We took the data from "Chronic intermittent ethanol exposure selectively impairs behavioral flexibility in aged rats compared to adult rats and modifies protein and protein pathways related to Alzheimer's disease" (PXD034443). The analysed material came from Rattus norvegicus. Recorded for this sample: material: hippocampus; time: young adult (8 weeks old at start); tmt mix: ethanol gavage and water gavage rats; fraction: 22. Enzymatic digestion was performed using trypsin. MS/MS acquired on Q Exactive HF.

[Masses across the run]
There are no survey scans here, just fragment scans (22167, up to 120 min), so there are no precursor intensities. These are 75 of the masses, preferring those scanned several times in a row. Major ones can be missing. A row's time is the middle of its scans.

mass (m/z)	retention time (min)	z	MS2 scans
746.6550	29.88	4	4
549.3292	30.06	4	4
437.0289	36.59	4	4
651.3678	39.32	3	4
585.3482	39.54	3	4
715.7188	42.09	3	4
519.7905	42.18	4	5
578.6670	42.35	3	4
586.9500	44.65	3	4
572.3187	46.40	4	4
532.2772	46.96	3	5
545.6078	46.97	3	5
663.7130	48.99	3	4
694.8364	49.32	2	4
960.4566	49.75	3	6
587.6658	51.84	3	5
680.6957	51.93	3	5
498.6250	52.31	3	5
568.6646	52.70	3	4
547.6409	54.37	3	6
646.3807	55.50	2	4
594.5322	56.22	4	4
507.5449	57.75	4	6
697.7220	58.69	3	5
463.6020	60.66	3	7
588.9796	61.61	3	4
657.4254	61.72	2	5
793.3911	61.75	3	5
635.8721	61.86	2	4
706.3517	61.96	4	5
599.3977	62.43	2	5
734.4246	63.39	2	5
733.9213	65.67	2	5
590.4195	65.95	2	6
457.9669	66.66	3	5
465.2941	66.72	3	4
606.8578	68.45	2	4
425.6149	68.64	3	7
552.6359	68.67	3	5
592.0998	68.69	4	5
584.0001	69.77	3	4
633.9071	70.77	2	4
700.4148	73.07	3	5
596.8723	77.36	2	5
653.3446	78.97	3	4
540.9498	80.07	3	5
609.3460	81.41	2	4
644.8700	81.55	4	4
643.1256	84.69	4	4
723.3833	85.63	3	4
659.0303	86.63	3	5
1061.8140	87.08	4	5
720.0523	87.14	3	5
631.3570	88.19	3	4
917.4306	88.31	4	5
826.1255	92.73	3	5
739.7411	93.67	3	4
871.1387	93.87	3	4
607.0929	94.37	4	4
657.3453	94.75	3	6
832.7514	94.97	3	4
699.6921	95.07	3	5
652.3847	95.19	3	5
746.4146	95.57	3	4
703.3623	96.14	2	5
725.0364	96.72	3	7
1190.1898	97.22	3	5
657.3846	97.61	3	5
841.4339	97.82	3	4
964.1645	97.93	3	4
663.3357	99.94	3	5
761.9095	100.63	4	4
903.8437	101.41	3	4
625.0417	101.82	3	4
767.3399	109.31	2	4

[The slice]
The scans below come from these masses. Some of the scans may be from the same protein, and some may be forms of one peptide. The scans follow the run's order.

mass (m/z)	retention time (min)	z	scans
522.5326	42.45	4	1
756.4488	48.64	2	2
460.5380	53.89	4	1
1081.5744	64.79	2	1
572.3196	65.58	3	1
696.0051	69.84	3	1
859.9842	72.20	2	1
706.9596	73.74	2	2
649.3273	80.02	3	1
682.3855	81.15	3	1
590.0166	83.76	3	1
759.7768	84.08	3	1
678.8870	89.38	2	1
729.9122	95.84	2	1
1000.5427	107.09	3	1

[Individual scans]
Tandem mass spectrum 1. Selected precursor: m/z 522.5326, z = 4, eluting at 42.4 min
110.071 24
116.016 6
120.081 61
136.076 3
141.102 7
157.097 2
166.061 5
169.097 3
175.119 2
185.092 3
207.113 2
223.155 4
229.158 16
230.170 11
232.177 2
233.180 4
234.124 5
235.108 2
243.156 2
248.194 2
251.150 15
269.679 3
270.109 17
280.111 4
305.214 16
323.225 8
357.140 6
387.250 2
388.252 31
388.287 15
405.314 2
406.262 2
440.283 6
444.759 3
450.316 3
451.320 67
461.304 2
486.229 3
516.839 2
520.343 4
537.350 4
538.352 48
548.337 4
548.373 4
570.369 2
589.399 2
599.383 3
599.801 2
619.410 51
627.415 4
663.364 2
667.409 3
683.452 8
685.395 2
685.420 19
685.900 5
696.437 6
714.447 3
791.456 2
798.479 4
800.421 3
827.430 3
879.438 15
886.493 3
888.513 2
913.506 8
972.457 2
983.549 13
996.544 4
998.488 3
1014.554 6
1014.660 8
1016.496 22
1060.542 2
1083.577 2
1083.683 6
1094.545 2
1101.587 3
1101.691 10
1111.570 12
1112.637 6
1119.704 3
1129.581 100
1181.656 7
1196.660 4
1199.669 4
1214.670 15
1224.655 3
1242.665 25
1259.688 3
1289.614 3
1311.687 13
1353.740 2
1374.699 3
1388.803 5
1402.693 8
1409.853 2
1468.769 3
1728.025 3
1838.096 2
Assignment: LHK[TMTpro]DDTDIC[Carbamidomethyl]FSK[TMTpro] (confidence 0.99)
Ions assigned:
- 1129.58: b7
- 451.32: y1
- 120.08: Imm-F
- 538.35: y2
- 1242.67: b8
- 110.07: Imm-H
- 685.42: y3
- 305.21: cleaved tag
- 251.15: b2
- 1214.67: a8
- 1111.57: b7-H2O
- 1402.69: b9
- 683.45: b3
- 913.51: b5
- 1014.55: b6
- 996.54: b6-H2O
- 520.34: y2-H2O
- 798.48: b4
- 223.16: a2
- 548.34: int. K[TMTpro]D
- 1224.66: b8-H2O
- 1101.59: a7
- 667.41: y3-H2O
- 1374.70: a9
- 800.42: int. HK[TMTpro]DD
- 269.68: y2²⁺
- 663.36: int. K[TMTpro]DD
- 207.11: int. FS-CO
- 235.11: int. FS
- 570.37: int. HK[TMTpro]
- 685.40: int. HK[TMTpro]D

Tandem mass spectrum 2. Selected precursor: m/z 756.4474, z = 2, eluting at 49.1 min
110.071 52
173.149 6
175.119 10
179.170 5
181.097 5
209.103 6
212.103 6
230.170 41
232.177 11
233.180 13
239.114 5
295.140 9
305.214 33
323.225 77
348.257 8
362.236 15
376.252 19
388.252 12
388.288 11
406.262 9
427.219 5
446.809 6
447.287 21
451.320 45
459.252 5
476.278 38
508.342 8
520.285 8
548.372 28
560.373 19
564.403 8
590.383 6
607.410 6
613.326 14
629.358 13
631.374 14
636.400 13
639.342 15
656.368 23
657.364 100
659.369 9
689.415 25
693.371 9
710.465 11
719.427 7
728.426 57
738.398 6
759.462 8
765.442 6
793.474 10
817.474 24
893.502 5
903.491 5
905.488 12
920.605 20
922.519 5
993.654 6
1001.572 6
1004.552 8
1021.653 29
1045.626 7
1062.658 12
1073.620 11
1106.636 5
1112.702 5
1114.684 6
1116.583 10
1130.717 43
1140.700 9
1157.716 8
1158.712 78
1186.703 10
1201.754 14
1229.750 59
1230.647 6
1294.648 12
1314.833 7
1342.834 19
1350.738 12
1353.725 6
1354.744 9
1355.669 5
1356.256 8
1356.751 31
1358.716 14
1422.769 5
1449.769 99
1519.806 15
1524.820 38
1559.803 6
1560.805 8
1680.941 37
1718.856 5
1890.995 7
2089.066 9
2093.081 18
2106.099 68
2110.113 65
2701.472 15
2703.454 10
Assignment: [TMTpro]-TALEGEVGK[TMTpro] (confidence 0.90)
Ions assigned:
- 451.32: y1
- 305.21: cleaved tag
- 905.49: b6
- 793.47: y5
- 406.26: b1
- 508.34: y2
- 1004.55: b7
- 719.43: b4
- 607.41: y3
- 590.38: b3
- 922.52: y6
- 1106.64: y8

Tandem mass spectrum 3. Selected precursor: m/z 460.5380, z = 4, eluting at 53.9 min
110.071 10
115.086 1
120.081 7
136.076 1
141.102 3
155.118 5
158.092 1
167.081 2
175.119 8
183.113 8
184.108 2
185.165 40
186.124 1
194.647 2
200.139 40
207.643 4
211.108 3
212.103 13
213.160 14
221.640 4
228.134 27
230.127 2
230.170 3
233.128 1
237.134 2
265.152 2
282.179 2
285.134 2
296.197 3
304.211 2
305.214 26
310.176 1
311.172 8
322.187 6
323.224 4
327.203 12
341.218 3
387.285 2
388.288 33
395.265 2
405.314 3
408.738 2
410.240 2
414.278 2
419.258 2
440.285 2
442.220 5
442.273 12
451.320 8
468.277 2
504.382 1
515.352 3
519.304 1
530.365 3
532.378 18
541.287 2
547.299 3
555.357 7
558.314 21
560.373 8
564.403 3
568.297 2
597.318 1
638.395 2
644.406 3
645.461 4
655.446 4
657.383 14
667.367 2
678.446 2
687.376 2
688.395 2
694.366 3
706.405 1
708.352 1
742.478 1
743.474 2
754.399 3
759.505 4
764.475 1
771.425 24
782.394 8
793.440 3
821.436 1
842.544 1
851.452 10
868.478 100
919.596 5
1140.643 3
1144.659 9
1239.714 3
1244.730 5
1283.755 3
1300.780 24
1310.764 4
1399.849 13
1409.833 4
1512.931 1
Assignment: VLNIVK[TMTpro]PNVVHFR (confidence 0.99)
Ions assigned:
- 868.48: y7
- 200.14: int. LN-CO
- 185.17: a2
- 228.13: int. LN
- 305.21: cleaved tag
- 771.43: y6
- 1300.78: y8
- 558.31: y4
- 532.38: int. VK[TMTpro]
- 657.38: y5
- 213.16: b2
- 212.10: int. PN
- 1399.85: y9
- 327.20: b3
- 110.07: Imm-H
- 851.45: y7-NH3
- 311.17: int. PNV
- 175.12: y1
- 120.08: Imm-F
- 322.19: y2
- 442.22: y3-NH3
- 759.51: int. NIVK[TMTpro]
- 645.46: int. IVK[TMTpro]
- 754.40: y6-NH3
- 530.37: int. K[TMTpro]P
- 1283.76: y8-NH3
- 644.41: int. K[TMTpro]PN
- 547.30: int. PNVVH
- 341.22: int. LNI
- 694.37: int. PNVVHF
- 184.11: int. PN-CO
- 237.13: int. VH
- 440.29: b4
- 541.29: y4-NH3
- 285.13: int. HF
- 230.13: y3²⁺
- 410.24: int. PNVV
- 743.47: int. VK[TMTpro]PN
- 310.18: b3-NH3
- 158.09: y1-NH3
- 504.38: int. VK[TMTpro]-CO
- 1512.93: y10

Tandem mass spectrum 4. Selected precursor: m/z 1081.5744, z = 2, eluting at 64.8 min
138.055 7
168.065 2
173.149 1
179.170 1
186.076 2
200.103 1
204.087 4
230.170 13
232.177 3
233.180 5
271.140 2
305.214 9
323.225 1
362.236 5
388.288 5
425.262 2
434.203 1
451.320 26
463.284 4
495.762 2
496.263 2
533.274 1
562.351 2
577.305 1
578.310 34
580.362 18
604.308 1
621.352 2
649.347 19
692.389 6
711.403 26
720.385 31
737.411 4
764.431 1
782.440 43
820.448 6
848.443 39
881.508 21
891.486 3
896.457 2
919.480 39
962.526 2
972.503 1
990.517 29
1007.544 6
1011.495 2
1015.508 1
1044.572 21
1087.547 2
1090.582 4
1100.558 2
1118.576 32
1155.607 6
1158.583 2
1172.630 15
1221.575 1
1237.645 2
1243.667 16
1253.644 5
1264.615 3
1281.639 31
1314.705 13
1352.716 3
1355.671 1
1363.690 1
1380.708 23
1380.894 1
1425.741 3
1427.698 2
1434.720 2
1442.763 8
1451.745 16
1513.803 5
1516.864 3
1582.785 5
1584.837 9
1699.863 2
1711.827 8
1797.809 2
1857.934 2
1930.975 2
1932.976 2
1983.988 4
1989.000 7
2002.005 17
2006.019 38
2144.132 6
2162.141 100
Assignment: [TMTpro]-GTDAAQAAQYVAMEK[TMTpro] (confidence 0.99)
Ions assigned:
- 2162.14: prec
- 782.44: y4
- 848.44: b6
- 919.48: b7
- 578.31: b3
- 1118.58: b9
- 720.39: b5
- 1281.64: b10
- 990.52: b8
- 711.40: y3
- 451.32: y1
- 1380.71: b11
- 1044.57: y6
- 881.51: y5
- 649.35: b4
- 580.36: y2
- 1451.75: b12
- 1243.67: y8
- 1172.63: y7
- 1314.71: y9
- 1584.84: y12
- 305.21: cleaved tag
- 1442.76: y10
- 1711.83: b14
- 820.45: a6
- 692.39: a5
- 1155.61: y7-NH3
- 1253.64: a10
- 1582.79: b13
- 362.24: b1
- 1513.80: y11
- 463.28: b2
- 1090.58: a9
- 891.49: a7
- 1425.74: y10-NH3
- 1264.62: b10-NH3
- 1352.72: a11
- 271.14: int. AAQ
- 1100.56: b9-H2O
- 562.35: y2-H2O
- 962.53: a8
- 621.35: a4
- 1699.86: y13
- 1434.72: b12-NH3
- 200.10: int. AQ
- 434.20: int. AAQY
- 764.43: y4-H2O
- 1363.69: b11-NH3
- 972.50: b8-H2O

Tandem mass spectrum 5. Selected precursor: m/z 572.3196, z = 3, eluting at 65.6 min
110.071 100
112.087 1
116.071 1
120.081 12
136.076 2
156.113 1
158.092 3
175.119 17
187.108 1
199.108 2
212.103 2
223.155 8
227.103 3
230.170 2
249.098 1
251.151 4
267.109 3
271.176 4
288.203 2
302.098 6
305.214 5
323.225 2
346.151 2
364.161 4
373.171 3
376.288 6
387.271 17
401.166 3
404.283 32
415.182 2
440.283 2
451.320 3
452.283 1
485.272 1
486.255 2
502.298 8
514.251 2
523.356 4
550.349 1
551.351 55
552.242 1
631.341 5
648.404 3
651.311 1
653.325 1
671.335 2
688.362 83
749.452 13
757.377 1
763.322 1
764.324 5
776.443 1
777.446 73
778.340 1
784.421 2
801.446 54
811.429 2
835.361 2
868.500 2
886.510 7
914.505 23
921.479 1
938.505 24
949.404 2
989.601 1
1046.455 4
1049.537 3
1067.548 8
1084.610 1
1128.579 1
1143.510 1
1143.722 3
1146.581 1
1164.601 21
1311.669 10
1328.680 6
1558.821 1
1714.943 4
Assignment: [TMTpro]-VFPEHIGEDVLR (confidence 0.99)
Ions assigned:
- 110.07: Imm-H
- 688.36: y6
- 777.45: b4
- 551.35: b2
- 801.45: y7
- 404.28: b1
- 938.51: y8
- 914.51: b5
- 1164.60: y10
- 387.27: y3
- 175.12: y1
- 749.45: a4
- 120.08: Imm-F
- 1311.67: y11
- 502.30: y4
- 223.16: int. HI-CO
- 1067.55: y9
- 886.51: a5
- 1328.68: b9
- 376.29: a1
- 302.10: int. GED
- 305.21: cleaved tag
- 631.34: y5
- 364.16: int. PEH
- 523.36: a2
- 251.15: int. HI
- 271.18: y2-NH3
- 1714.94: prec
- 1049.54: y9-H2O
- 267.11: int. EH
- 401.17: int. GEDV
- 648.40: b3
- 158.09: y1-NH3
- 227.10: int. PE
- 671.34: y6-NH3
- 288.20: y2
- 415.18: int. IGED
- 199.11: int. PE-CO
- 346.15: int. PEH-H2O
- 784.42: y7-NH3
- 249.10: int. EH-H2O
- 1146.58: y10-H2O
- 921.48: y8-NH3
- 112.09: Imm-R-NH3
- 485.27: y4-NH3
- 1084.61: b7

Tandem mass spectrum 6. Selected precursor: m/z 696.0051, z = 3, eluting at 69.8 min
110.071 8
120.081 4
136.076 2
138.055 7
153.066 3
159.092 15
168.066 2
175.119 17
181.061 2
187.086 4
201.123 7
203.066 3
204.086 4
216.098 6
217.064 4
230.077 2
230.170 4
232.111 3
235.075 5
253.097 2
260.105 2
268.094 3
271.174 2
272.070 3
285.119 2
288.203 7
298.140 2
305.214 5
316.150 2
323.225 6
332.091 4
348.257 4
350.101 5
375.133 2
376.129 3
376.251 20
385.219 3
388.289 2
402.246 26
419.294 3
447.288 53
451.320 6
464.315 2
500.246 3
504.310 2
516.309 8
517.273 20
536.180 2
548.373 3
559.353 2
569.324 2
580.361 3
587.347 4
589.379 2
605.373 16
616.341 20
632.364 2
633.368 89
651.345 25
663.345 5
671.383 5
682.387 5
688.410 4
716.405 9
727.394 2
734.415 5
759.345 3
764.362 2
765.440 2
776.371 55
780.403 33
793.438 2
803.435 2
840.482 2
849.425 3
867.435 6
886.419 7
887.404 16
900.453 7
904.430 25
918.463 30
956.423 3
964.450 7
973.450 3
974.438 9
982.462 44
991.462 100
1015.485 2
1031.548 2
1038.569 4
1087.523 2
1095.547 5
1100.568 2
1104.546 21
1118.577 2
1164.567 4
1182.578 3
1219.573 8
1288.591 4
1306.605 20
Assignment: [TMTpro]-AAWM[Oxidation]SDISQC[Carbamidomethyl]VDNIR (confidence 0.99)
Ions assigned:
- 991.46: y8
- 633.37: b3
- 776.37: y6
- 447.29: b2
- 982.46: b6
- 780.40: b4
- 918.46: b6-CH4SO
- 402.25: y3
- 904.43: y7
- 1104.55: y9
- 517.27: y4
- 616.34: y5
- 376.25: b1
- 1306.61: y11
- 175.12: y1
- 605.37: a3
- 887.40: y7-NH3
- 159.09: Imm-W
- 716.41: b4-CH4SO
- 974.44: y8-NH3
- 1219.57: y10
- 886.42: y7-H2O
- 964.45: b6-H2O
- 201.12: int. IS
- 288.20: y2
- 867.44: b5
- 216.10: int. SQ
- 1095.55: b7
- 350.10: int. M[Oxidation]SD
- 305.21: cleaved tag
- 235.08: int. M[Oxidation]S
- 1288.59: y11-H2O
- 217.06: int. M[Oxidation]S-H2O
- 348.26: a1
- 332.09: int. M[Oxidation]SD-H2O
- 1164.57: b8-H2O
- 232.11: int. C[Carbamidomethyl]V-CO
- 385.22: y3-NH3
- 973.45: y8-H2O
- 849.43: b5-H2O
- 419.29: a2
- 1182.58: b8
- 759.35: y6-NH3
- 376.13: int. SQC[Carbamidomethyl]
- 500.25: y4-NH3
- 203.07: int. SD
- 1087.52: y9-NH3
- 260.11: int. C[Carbamidomethyl]V
- 1031.55: b7-CH4SO
- 1118.58: b8-CH4SO
- 271.17: y2-NH3
- 803.44: b5-CH4SO
- 298.14: int. SDI-H2O
- 230.08: int. DN
- 316.15: int. SDI
- 536.18: int. WM[Oxidation]SD
- 375.13: int. C[Carbamidomethyl]VD

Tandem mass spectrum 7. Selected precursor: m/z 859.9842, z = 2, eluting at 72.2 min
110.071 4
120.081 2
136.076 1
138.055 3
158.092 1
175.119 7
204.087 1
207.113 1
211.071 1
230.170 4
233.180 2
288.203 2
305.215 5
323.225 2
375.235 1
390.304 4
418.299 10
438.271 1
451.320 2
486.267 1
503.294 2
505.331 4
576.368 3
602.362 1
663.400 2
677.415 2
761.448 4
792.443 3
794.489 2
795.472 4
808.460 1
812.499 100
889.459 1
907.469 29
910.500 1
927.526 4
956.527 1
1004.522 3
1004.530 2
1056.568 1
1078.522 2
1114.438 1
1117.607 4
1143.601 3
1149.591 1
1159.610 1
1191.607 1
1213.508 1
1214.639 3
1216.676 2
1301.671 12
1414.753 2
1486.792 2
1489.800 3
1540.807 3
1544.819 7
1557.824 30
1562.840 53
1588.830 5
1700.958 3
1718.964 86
Assignment: [TMTpro]-LSASEDPLVQSLR (confidence 0.99)
Ions assigned:
- 812.50: y7
- 1718.96: prec
- 907.47: b6
- 1301.67: y12
- 418.30: b1
- 175.12: y1
- 305.22: cleaved tag
- 927.53: y8
- 1117.61: b8
- 390.30: a1
- 795.47: y7-NH3
- 505.33: b2
- 1214.64: y11
- 1143.60: y10
- 576.37: b3
- 1004.52: b7
- 792.44: b5
- 1216.68: b9
- 288.20: y2
- 663.40: b4
- 503.29: y4
- 794.49: y7-H2O
- 1056.57: y9
- 375.24: y3
- 486.27: y4-NH3
- 889.46: b6-H2O
- 158.09: y1-NH3
- 602.36: y5
- 438.27: int. PLVQ
- 910.50: y8-NH3

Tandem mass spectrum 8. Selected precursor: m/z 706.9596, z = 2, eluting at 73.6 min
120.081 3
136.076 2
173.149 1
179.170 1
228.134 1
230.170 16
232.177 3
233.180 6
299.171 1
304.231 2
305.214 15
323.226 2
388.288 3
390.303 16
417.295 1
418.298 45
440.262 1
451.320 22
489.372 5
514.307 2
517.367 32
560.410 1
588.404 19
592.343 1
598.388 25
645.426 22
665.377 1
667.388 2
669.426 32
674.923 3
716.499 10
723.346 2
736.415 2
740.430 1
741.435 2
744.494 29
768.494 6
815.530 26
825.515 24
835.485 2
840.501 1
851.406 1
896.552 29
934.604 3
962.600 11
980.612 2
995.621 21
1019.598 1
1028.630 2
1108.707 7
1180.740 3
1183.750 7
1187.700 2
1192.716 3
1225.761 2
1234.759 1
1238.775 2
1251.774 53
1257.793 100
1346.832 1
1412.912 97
Assignment: [TMTpro]-LVAGVAFK[TMTpro] (confidence 0.99)
Ions assigned:
- 1412.91: prec
- 418.30: b1
- 669.43: y3
- 517.37: b2
- 896.55: y6
- 744.49: b5
- 815.53: b6
- 598.39: y2
- 825.52: y5
- 451.32: y1
- 645.43: b4
- 995.62: y7
- 588.40: b3
- 390.30: a1
- 305.21: cleaved tag
- 962.60: b7
- 716.50: a5
- 768.49: y4
- 489.37: a2
- 120.08: Imm-F
- 934.60: a7
- 560.41: a3
- 440.26: y6-NH3²⁺
- 228.13: int. VAG
- 299.17: int. AGVA

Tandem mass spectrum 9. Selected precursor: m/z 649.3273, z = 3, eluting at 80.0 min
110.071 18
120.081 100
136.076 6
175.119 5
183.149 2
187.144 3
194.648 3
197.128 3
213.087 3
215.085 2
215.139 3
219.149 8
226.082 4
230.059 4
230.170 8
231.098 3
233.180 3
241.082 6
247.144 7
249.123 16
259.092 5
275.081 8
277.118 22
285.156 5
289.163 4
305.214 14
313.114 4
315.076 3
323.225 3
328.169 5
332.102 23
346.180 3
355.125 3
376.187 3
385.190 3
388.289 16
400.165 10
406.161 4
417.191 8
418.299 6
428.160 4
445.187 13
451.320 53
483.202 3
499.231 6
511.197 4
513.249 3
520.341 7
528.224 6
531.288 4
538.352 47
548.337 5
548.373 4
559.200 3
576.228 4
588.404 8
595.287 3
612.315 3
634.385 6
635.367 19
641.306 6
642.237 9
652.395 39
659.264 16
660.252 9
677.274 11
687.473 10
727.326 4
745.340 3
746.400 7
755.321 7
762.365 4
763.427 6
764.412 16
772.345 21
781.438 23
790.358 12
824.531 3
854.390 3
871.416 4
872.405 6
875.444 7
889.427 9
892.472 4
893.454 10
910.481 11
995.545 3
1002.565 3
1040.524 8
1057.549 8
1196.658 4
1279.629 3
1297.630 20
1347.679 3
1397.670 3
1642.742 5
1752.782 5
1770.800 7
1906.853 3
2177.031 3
Assignment: C[Carbamidomethyl]NGLMTIVFEENSK[TMTpro] (confidence 0.99)
Ions assigned:
- 120.08: Imm-F
- 451.32: y1
- 538.35: y2
- 652.40: y3
- 781.44: y4
- 332.10: b3
- 277.12: int. FE
- 772.35: b7-H2O
- 635.37: y3-NH3
- 249.12: int. FE-CO
- 764.41: y4-NH3
- 659.26: b6-H2O
- 305.21: cleaved tag
- 445.19: b4
- 790.36: b7
- 677.27: b6
- 910.48: y5
- 893.45: y5-NH3
- 889.43: b8
- 660.25: b6-NH3
- 275.08: b2
- 1057.55: y6
- 417.19: a4
- 219.15: int. VF-CO
- 1040.52: y6-NH3
- 520.34: y2-H2O
- 247.14: int. VF
- 763.43: y4-H2O
- 241.08: int. EE-H2O
- 634.39: y3-H2O
- 872.41: b8-NH3
- 259.09: int. EE
- 328.17: int. LMT-H2O
- 285.16: int. NGL
- 892.47: y5-H2O
- 428.16: b4-NH3
- 762.37: a7
- 576.23: b5
- 871.42: b8-H2O
- 406.16: int. FEE
- 231.10: int. EE-CO
- 215.14: int. TI
- 559.20: b5-NH3
- 187.14: int. TI-CO
- 315.08: b3-NH3
- 346.18: int. LMT
- 376.19: int. VFE
- 197.13: int. TI-H2O

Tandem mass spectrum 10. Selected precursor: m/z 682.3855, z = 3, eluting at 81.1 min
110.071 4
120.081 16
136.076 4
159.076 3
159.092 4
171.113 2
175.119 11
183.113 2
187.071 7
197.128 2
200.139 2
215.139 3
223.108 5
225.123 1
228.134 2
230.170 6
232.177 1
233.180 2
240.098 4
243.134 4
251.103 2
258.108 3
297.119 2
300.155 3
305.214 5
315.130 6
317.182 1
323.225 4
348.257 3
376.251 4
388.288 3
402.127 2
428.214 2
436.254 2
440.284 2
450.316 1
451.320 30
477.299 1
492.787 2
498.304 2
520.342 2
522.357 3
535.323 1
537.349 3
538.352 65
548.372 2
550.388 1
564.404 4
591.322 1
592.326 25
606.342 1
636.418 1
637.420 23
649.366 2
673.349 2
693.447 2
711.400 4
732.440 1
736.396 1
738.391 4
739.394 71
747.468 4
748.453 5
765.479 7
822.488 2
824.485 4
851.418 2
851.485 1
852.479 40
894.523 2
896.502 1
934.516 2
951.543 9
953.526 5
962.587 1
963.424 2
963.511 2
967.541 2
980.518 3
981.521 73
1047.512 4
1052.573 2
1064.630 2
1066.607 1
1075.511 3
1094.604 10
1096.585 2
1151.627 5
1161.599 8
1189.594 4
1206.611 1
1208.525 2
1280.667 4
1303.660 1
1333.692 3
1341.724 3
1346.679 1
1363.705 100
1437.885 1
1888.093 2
Assignment: [TMTpro]-ATDFIEIGEQVSK[TMTpro] (confidence 0.99)
Ions assigned:
- 981.52: b6
- 739.39: b4
- 538.35: y2
- 852.48: b5
- 451.32: y1
- 592.33: b3
- 637.42: y3
- 120.08: Imm-F
- 1094.60: b7
- 951.54: y6
- 187.07: int. GE
- 765.48: y4
- 315.13: int. GEQ
- 953.53: a6
- 748.45: y4-NH3
- 305.21: cleaved tag
- 1151.63: b8
- 747.47: y4-H2O
- 376.25: b1
- 824.49: a5
- 240.10: int. EQ-H2O
- 711.40: a4
- 1280.67: b9
- 243.13: int. IE
- 300.16: int. EIG
- 159.08: int. GE-CO
- 215.14: int. IE-CO
- 258.11: int. EQ
- 348.26: a1
- 171.11: int. IG
- 894.52: y5
- 200.14: int. QV-CO
- 963.51: b6-H2O
- 934.52: y6-NH3
- 428.21: int. IGEQ
- 297.12: int. GEQ-H2O
- 520.34: y2-H2O
- 1064.63: y7
- 228.13: int. QV
- 225.12: int. IE-H2O
- 477.30: b2
- 1066.61: a7

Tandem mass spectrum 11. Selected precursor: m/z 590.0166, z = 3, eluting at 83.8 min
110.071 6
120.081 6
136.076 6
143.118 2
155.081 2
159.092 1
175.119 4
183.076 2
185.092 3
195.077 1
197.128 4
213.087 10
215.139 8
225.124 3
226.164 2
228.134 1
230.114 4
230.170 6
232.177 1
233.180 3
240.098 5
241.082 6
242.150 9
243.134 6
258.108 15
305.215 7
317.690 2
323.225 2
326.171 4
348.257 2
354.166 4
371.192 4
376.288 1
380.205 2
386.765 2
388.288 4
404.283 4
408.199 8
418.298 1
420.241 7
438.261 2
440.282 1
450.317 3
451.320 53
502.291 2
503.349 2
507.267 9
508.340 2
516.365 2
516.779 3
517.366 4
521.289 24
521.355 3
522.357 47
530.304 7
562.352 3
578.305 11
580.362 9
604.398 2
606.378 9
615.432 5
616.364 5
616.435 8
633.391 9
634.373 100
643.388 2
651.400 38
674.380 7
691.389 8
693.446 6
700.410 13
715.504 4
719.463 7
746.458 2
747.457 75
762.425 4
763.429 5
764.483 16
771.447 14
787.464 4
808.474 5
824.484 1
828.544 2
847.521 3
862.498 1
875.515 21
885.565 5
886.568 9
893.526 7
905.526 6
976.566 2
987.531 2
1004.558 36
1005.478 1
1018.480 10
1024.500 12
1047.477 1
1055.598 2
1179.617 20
Assignment: [TMTpro]-DTLLQELEAK[TMTpro] (confidence 0.99)
Ions assigned:
- 634.37: b3
- 747.46: b4
- 451.32: y1
- 522.36: y2
- 651.40: y3
- 1004.56: b6
- 521.29: b2
- 875.52: b5
- 764.48: y4
- 258.11: int. QE
- 606.38: a3
- 633.39: y3-H2O
- 242.15: int. LQ
- 215.14: int. TL
- 305.22: cleaved tag
- 420.24: b1
- 893.53: y5
- 719.46: a4
- 243.13: int. EL
- 616.36: b3-H2O
- 240.10: int. QE-H2O
- 371.19: int. LQE
- 197.13: int. TL-H2O
- 230.11: int. QE-CO
- 847.52: a5
- 225.12: int. EL-H2O
- 438.26: y5-H2O²⁺
- 987.53: b6-NH3
- 502.29: y6-H2O²⁺
- 226.16: y1²⁺
- 976.57: a6
- 317.69: y3-NH3²⁺
Probably mixed in: [TMTpro]-VLVVGGGIAGLGAVQR (3+), giving y1 175.12, b2 517.37, y5 530.30, b3 616.44, y6 643.39, y7 700.41, b4 715.50, y8 771.45, b7 886.57, y12 1055.60

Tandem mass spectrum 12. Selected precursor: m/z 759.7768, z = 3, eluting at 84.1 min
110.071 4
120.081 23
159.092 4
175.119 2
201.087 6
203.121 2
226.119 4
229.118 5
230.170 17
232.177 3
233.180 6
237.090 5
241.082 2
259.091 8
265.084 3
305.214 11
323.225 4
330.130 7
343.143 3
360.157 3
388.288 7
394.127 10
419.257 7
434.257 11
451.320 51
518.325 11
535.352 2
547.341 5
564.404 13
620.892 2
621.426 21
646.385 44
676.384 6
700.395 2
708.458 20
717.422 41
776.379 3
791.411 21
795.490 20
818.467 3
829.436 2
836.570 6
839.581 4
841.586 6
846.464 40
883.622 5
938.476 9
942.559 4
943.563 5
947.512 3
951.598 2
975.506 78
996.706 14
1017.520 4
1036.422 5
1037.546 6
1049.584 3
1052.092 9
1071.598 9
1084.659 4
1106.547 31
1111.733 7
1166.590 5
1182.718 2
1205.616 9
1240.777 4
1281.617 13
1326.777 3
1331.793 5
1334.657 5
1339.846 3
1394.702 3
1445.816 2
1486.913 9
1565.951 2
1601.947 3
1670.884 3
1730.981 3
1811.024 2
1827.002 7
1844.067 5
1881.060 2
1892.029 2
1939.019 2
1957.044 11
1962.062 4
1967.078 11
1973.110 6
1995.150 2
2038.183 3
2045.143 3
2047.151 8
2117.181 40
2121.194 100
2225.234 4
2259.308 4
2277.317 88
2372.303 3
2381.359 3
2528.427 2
Assignment: [TMTpro]-ELEDFVEDLK[TMTpro]K[TMTpro] (confidence 0.99)
Ions assigned:
- 2277.32: prec
- 451.32: y1
- 120.08: Imm-F
- 791.41: b4
- 996.71: y3
- 1281.62: b8
- 305.21: cleaved tag
- 434.26: b1
- 938.48: b5
- 1486.91: y7
- 1111.73: y4
- 1827.00: b10
- 676.38: b3
- 1037.55: b6
- 883.62: y2
- 1844.07: y10
- 547.34: b2
- 1166.59: b7
- 1240.78: y5
- 1601.95: y8
- 1730.98: y9
- 1339.85: y6
- 1394.70: b9
- 620.89: y5²⁺

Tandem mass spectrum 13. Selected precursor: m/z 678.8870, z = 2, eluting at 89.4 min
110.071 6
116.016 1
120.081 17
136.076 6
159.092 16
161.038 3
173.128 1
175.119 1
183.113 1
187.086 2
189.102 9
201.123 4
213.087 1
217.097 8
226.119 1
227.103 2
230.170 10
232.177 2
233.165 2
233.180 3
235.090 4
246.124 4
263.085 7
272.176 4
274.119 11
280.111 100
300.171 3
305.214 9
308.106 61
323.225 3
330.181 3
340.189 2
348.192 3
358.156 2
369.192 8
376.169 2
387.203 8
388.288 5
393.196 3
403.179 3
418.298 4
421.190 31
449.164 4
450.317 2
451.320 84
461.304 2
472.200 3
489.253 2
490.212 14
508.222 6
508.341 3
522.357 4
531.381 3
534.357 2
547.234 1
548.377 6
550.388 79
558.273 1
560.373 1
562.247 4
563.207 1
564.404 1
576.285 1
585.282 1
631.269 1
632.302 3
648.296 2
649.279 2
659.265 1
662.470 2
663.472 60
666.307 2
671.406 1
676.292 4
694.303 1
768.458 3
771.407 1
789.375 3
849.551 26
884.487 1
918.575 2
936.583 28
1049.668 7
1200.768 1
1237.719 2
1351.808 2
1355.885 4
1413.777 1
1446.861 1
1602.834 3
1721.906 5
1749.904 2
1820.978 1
Assignment: C[Carbamidomethyl]FLSWLVK[TMTpro] (confidence 0.99)
Ions assigned:
- 280.11: a2
- 451.32: y1
- 550.39: y2
- 308.11: b2
- 663.47: y3
- 421.19: b3
- 936.58: y5
- 849.55: y4
- 120.08: Imm-F
- 159.09: Imm-W
- 490.21: b4-H2O
- 274.12: int. SW
- 305.21: cleaved tag
- 387.20: int. LSW
- 369.19: int. LSW-H2O
- 1049.67: y6
- 508.22: b4
- 201.12: int. LS
- 676.29: b5-H2O
- 246.12: int. SW-CO
- 272.18: int. WL-CO
- 393.20: a3
- 330.18: int. FLS-H2O
- 300.17: int. WL
- 789.38: b6-H2O
- 348.19: int. FLS
- 403.18: b3-H2O
- 666.31: a5
- 918.58: y5-H2O
- 183.11: int. LS-H2O
- 694.30: b5
- 173.13: int. LS-CO

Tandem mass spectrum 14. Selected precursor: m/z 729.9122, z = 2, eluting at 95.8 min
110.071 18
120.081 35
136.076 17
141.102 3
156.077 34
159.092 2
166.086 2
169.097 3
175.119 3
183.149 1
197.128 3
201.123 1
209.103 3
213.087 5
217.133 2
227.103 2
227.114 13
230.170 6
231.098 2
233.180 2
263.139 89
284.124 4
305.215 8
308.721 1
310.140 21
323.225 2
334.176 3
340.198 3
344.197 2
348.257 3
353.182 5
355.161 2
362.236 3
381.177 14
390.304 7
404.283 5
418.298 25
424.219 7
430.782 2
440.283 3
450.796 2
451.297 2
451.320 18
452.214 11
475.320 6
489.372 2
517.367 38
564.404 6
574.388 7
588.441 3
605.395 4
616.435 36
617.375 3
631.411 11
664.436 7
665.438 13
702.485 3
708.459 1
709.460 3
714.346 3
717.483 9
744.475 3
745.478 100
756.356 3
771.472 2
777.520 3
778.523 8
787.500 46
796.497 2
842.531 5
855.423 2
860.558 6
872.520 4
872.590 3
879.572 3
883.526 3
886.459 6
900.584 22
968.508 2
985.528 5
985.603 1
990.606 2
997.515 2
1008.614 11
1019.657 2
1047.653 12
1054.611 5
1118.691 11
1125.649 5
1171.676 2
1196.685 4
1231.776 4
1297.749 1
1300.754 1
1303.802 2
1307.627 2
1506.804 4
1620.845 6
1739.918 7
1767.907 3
Assignment: [TMTpro]-IVVEPPDAAPF (confidence 0.99)
Ions assigned:
- 745.48: b4
- 263.14: y2
- 517.37: b2
- 616.44: b3
- 120.08: Imm-F
- 418.30: b1
- 310.14: int. PPD
- 381.18: int. PPDA
- 452.21: int. PPDAA
- 717.48: a4
- 305.22: cleaved tag
- 390.30: a1
- 213.09: int. PD
- 842.53: b5
- 1125.65: b8
- 1054.61: b7
- 1196.69: b9
- 284.12: int. PDA
- 714.35: y7
- 334.18: y3
- 588.44: a3
- 169.10: int. AP
- 141.10: int. AP-CO
- 355.16: int. PDAA
- 166.09: y1
- 489.37: a2
- 227.10: int. EP

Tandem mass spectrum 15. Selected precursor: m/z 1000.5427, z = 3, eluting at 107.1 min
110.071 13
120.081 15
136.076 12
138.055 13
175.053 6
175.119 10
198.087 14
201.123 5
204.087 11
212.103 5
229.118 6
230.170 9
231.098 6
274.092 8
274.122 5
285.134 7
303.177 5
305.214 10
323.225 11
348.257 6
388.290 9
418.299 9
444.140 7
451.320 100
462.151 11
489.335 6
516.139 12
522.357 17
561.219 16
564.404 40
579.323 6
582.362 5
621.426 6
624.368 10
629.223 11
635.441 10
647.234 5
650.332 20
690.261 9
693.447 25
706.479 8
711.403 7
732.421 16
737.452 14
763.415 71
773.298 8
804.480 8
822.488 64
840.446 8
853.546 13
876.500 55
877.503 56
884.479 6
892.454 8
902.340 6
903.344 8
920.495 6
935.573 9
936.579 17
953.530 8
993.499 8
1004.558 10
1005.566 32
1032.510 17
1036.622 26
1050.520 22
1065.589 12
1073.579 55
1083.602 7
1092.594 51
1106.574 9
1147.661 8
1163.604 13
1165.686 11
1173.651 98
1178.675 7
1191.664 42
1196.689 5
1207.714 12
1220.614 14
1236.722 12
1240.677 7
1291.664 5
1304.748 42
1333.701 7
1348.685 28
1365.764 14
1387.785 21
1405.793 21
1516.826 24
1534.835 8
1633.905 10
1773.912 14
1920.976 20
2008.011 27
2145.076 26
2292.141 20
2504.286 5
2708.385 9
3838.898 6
Assignment: [TMTpro]-YGVISTGTLIEDLLNWNNLYIAGR (confidence 0.90)
Ions assigned:
- 737.45: b4
- 1220.61: y10
- 1065.59: b8-H2O
- 136.08: Imm-Y
- 624.37: b3
- 305.21: cleaved tag
- 175.12: y1
- 1106.57: y9
- 1083.60: b8
- 1333.70: y11
- 1178.68: b9-H2O
- 920.50: y8
- 579.32: y5
- 303.18: y3
- 1196.69: b9

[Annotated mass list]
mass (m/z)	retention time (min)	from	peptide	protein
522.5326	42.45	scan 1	LHK[TMTpro]DDTDIC[Carbamidomethyl]FSK[TMTpro]	Rasgrf2
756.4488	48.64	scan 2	[TMTpro]-TALEGEVGK[TMTpro]	Magi3
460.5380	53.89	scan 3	VLNIVK[TMTpro]PNVVHFR	Tamm41
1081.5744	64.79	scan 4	[TMTpro]-GTDAAQAAQYVAMEK[TMTpro]	Etl4
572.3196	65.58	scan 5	[TMTpro]-VFPEHIGEDVLR	Kifbp
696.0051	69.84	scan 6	[TMTpro]-AAWM[Oxidation]SDISQC[Carbamidomethyl]VDNIR	Rasgrf2
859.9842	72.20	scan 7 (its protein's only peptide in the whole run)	[TMTpro]-LSASEDPLVQSLR	Lss (rests on one peptide)
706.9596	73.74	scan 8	[TMTpro]-LVAGVAFK[TMTpro]	Cct7
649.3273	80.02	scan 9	C[Carbamidomethyl]NGLMTIVFEENSK[TMTpro]	Rasgrf2
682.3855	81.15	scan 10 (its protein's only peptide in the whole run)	[TMTpro]-ATDFIEIGEQVSK[TMTpro]	Samd9l (rests on one peptide)
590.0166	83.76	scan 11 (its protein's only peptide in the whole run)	[TMTpro]-DTLLQELEAK[TMTpro]	Gcc2 (rests on one peptide)
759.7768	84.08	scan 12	[TMTpro]-ELEDFVEDLK[TMTpro]K[TMTpro]	Etl4
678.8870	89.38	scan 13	C[Carbamidomethyl]FLSWLVK[TMTpro]	Upf1
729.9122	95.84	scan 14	[TMTpro]-IVVEPPDAAPF	Rasgrf2
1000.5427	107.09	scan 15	[TMTpro]-YGVISTGTLIEDLLNWNNLYIAGR	Tamm41

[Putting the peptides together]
- Scans 1, 6, 9 and 14: 4 peptides of Ras-specific guanine nucleotide-releasing factor 2 (Rasgrf2, Q99JE4). These scans cover residues 554-564, 577-605 and 618-629 of its 1190 residues.
- Scans 3 and 15: 2 peptides of Phosphatidate cytidylyltransferase, mitochondrial (Tamm41, D3ZKT0). These scans cover residues 110-133 and 201-213 of its 337 residues.
- Scans 4 and 12: 2 peptides of Enhancer trap locus 4 (Etl4, A0A8I6GEH8). These scans cover residues 779-789 and 880-894 of its 1992 residues.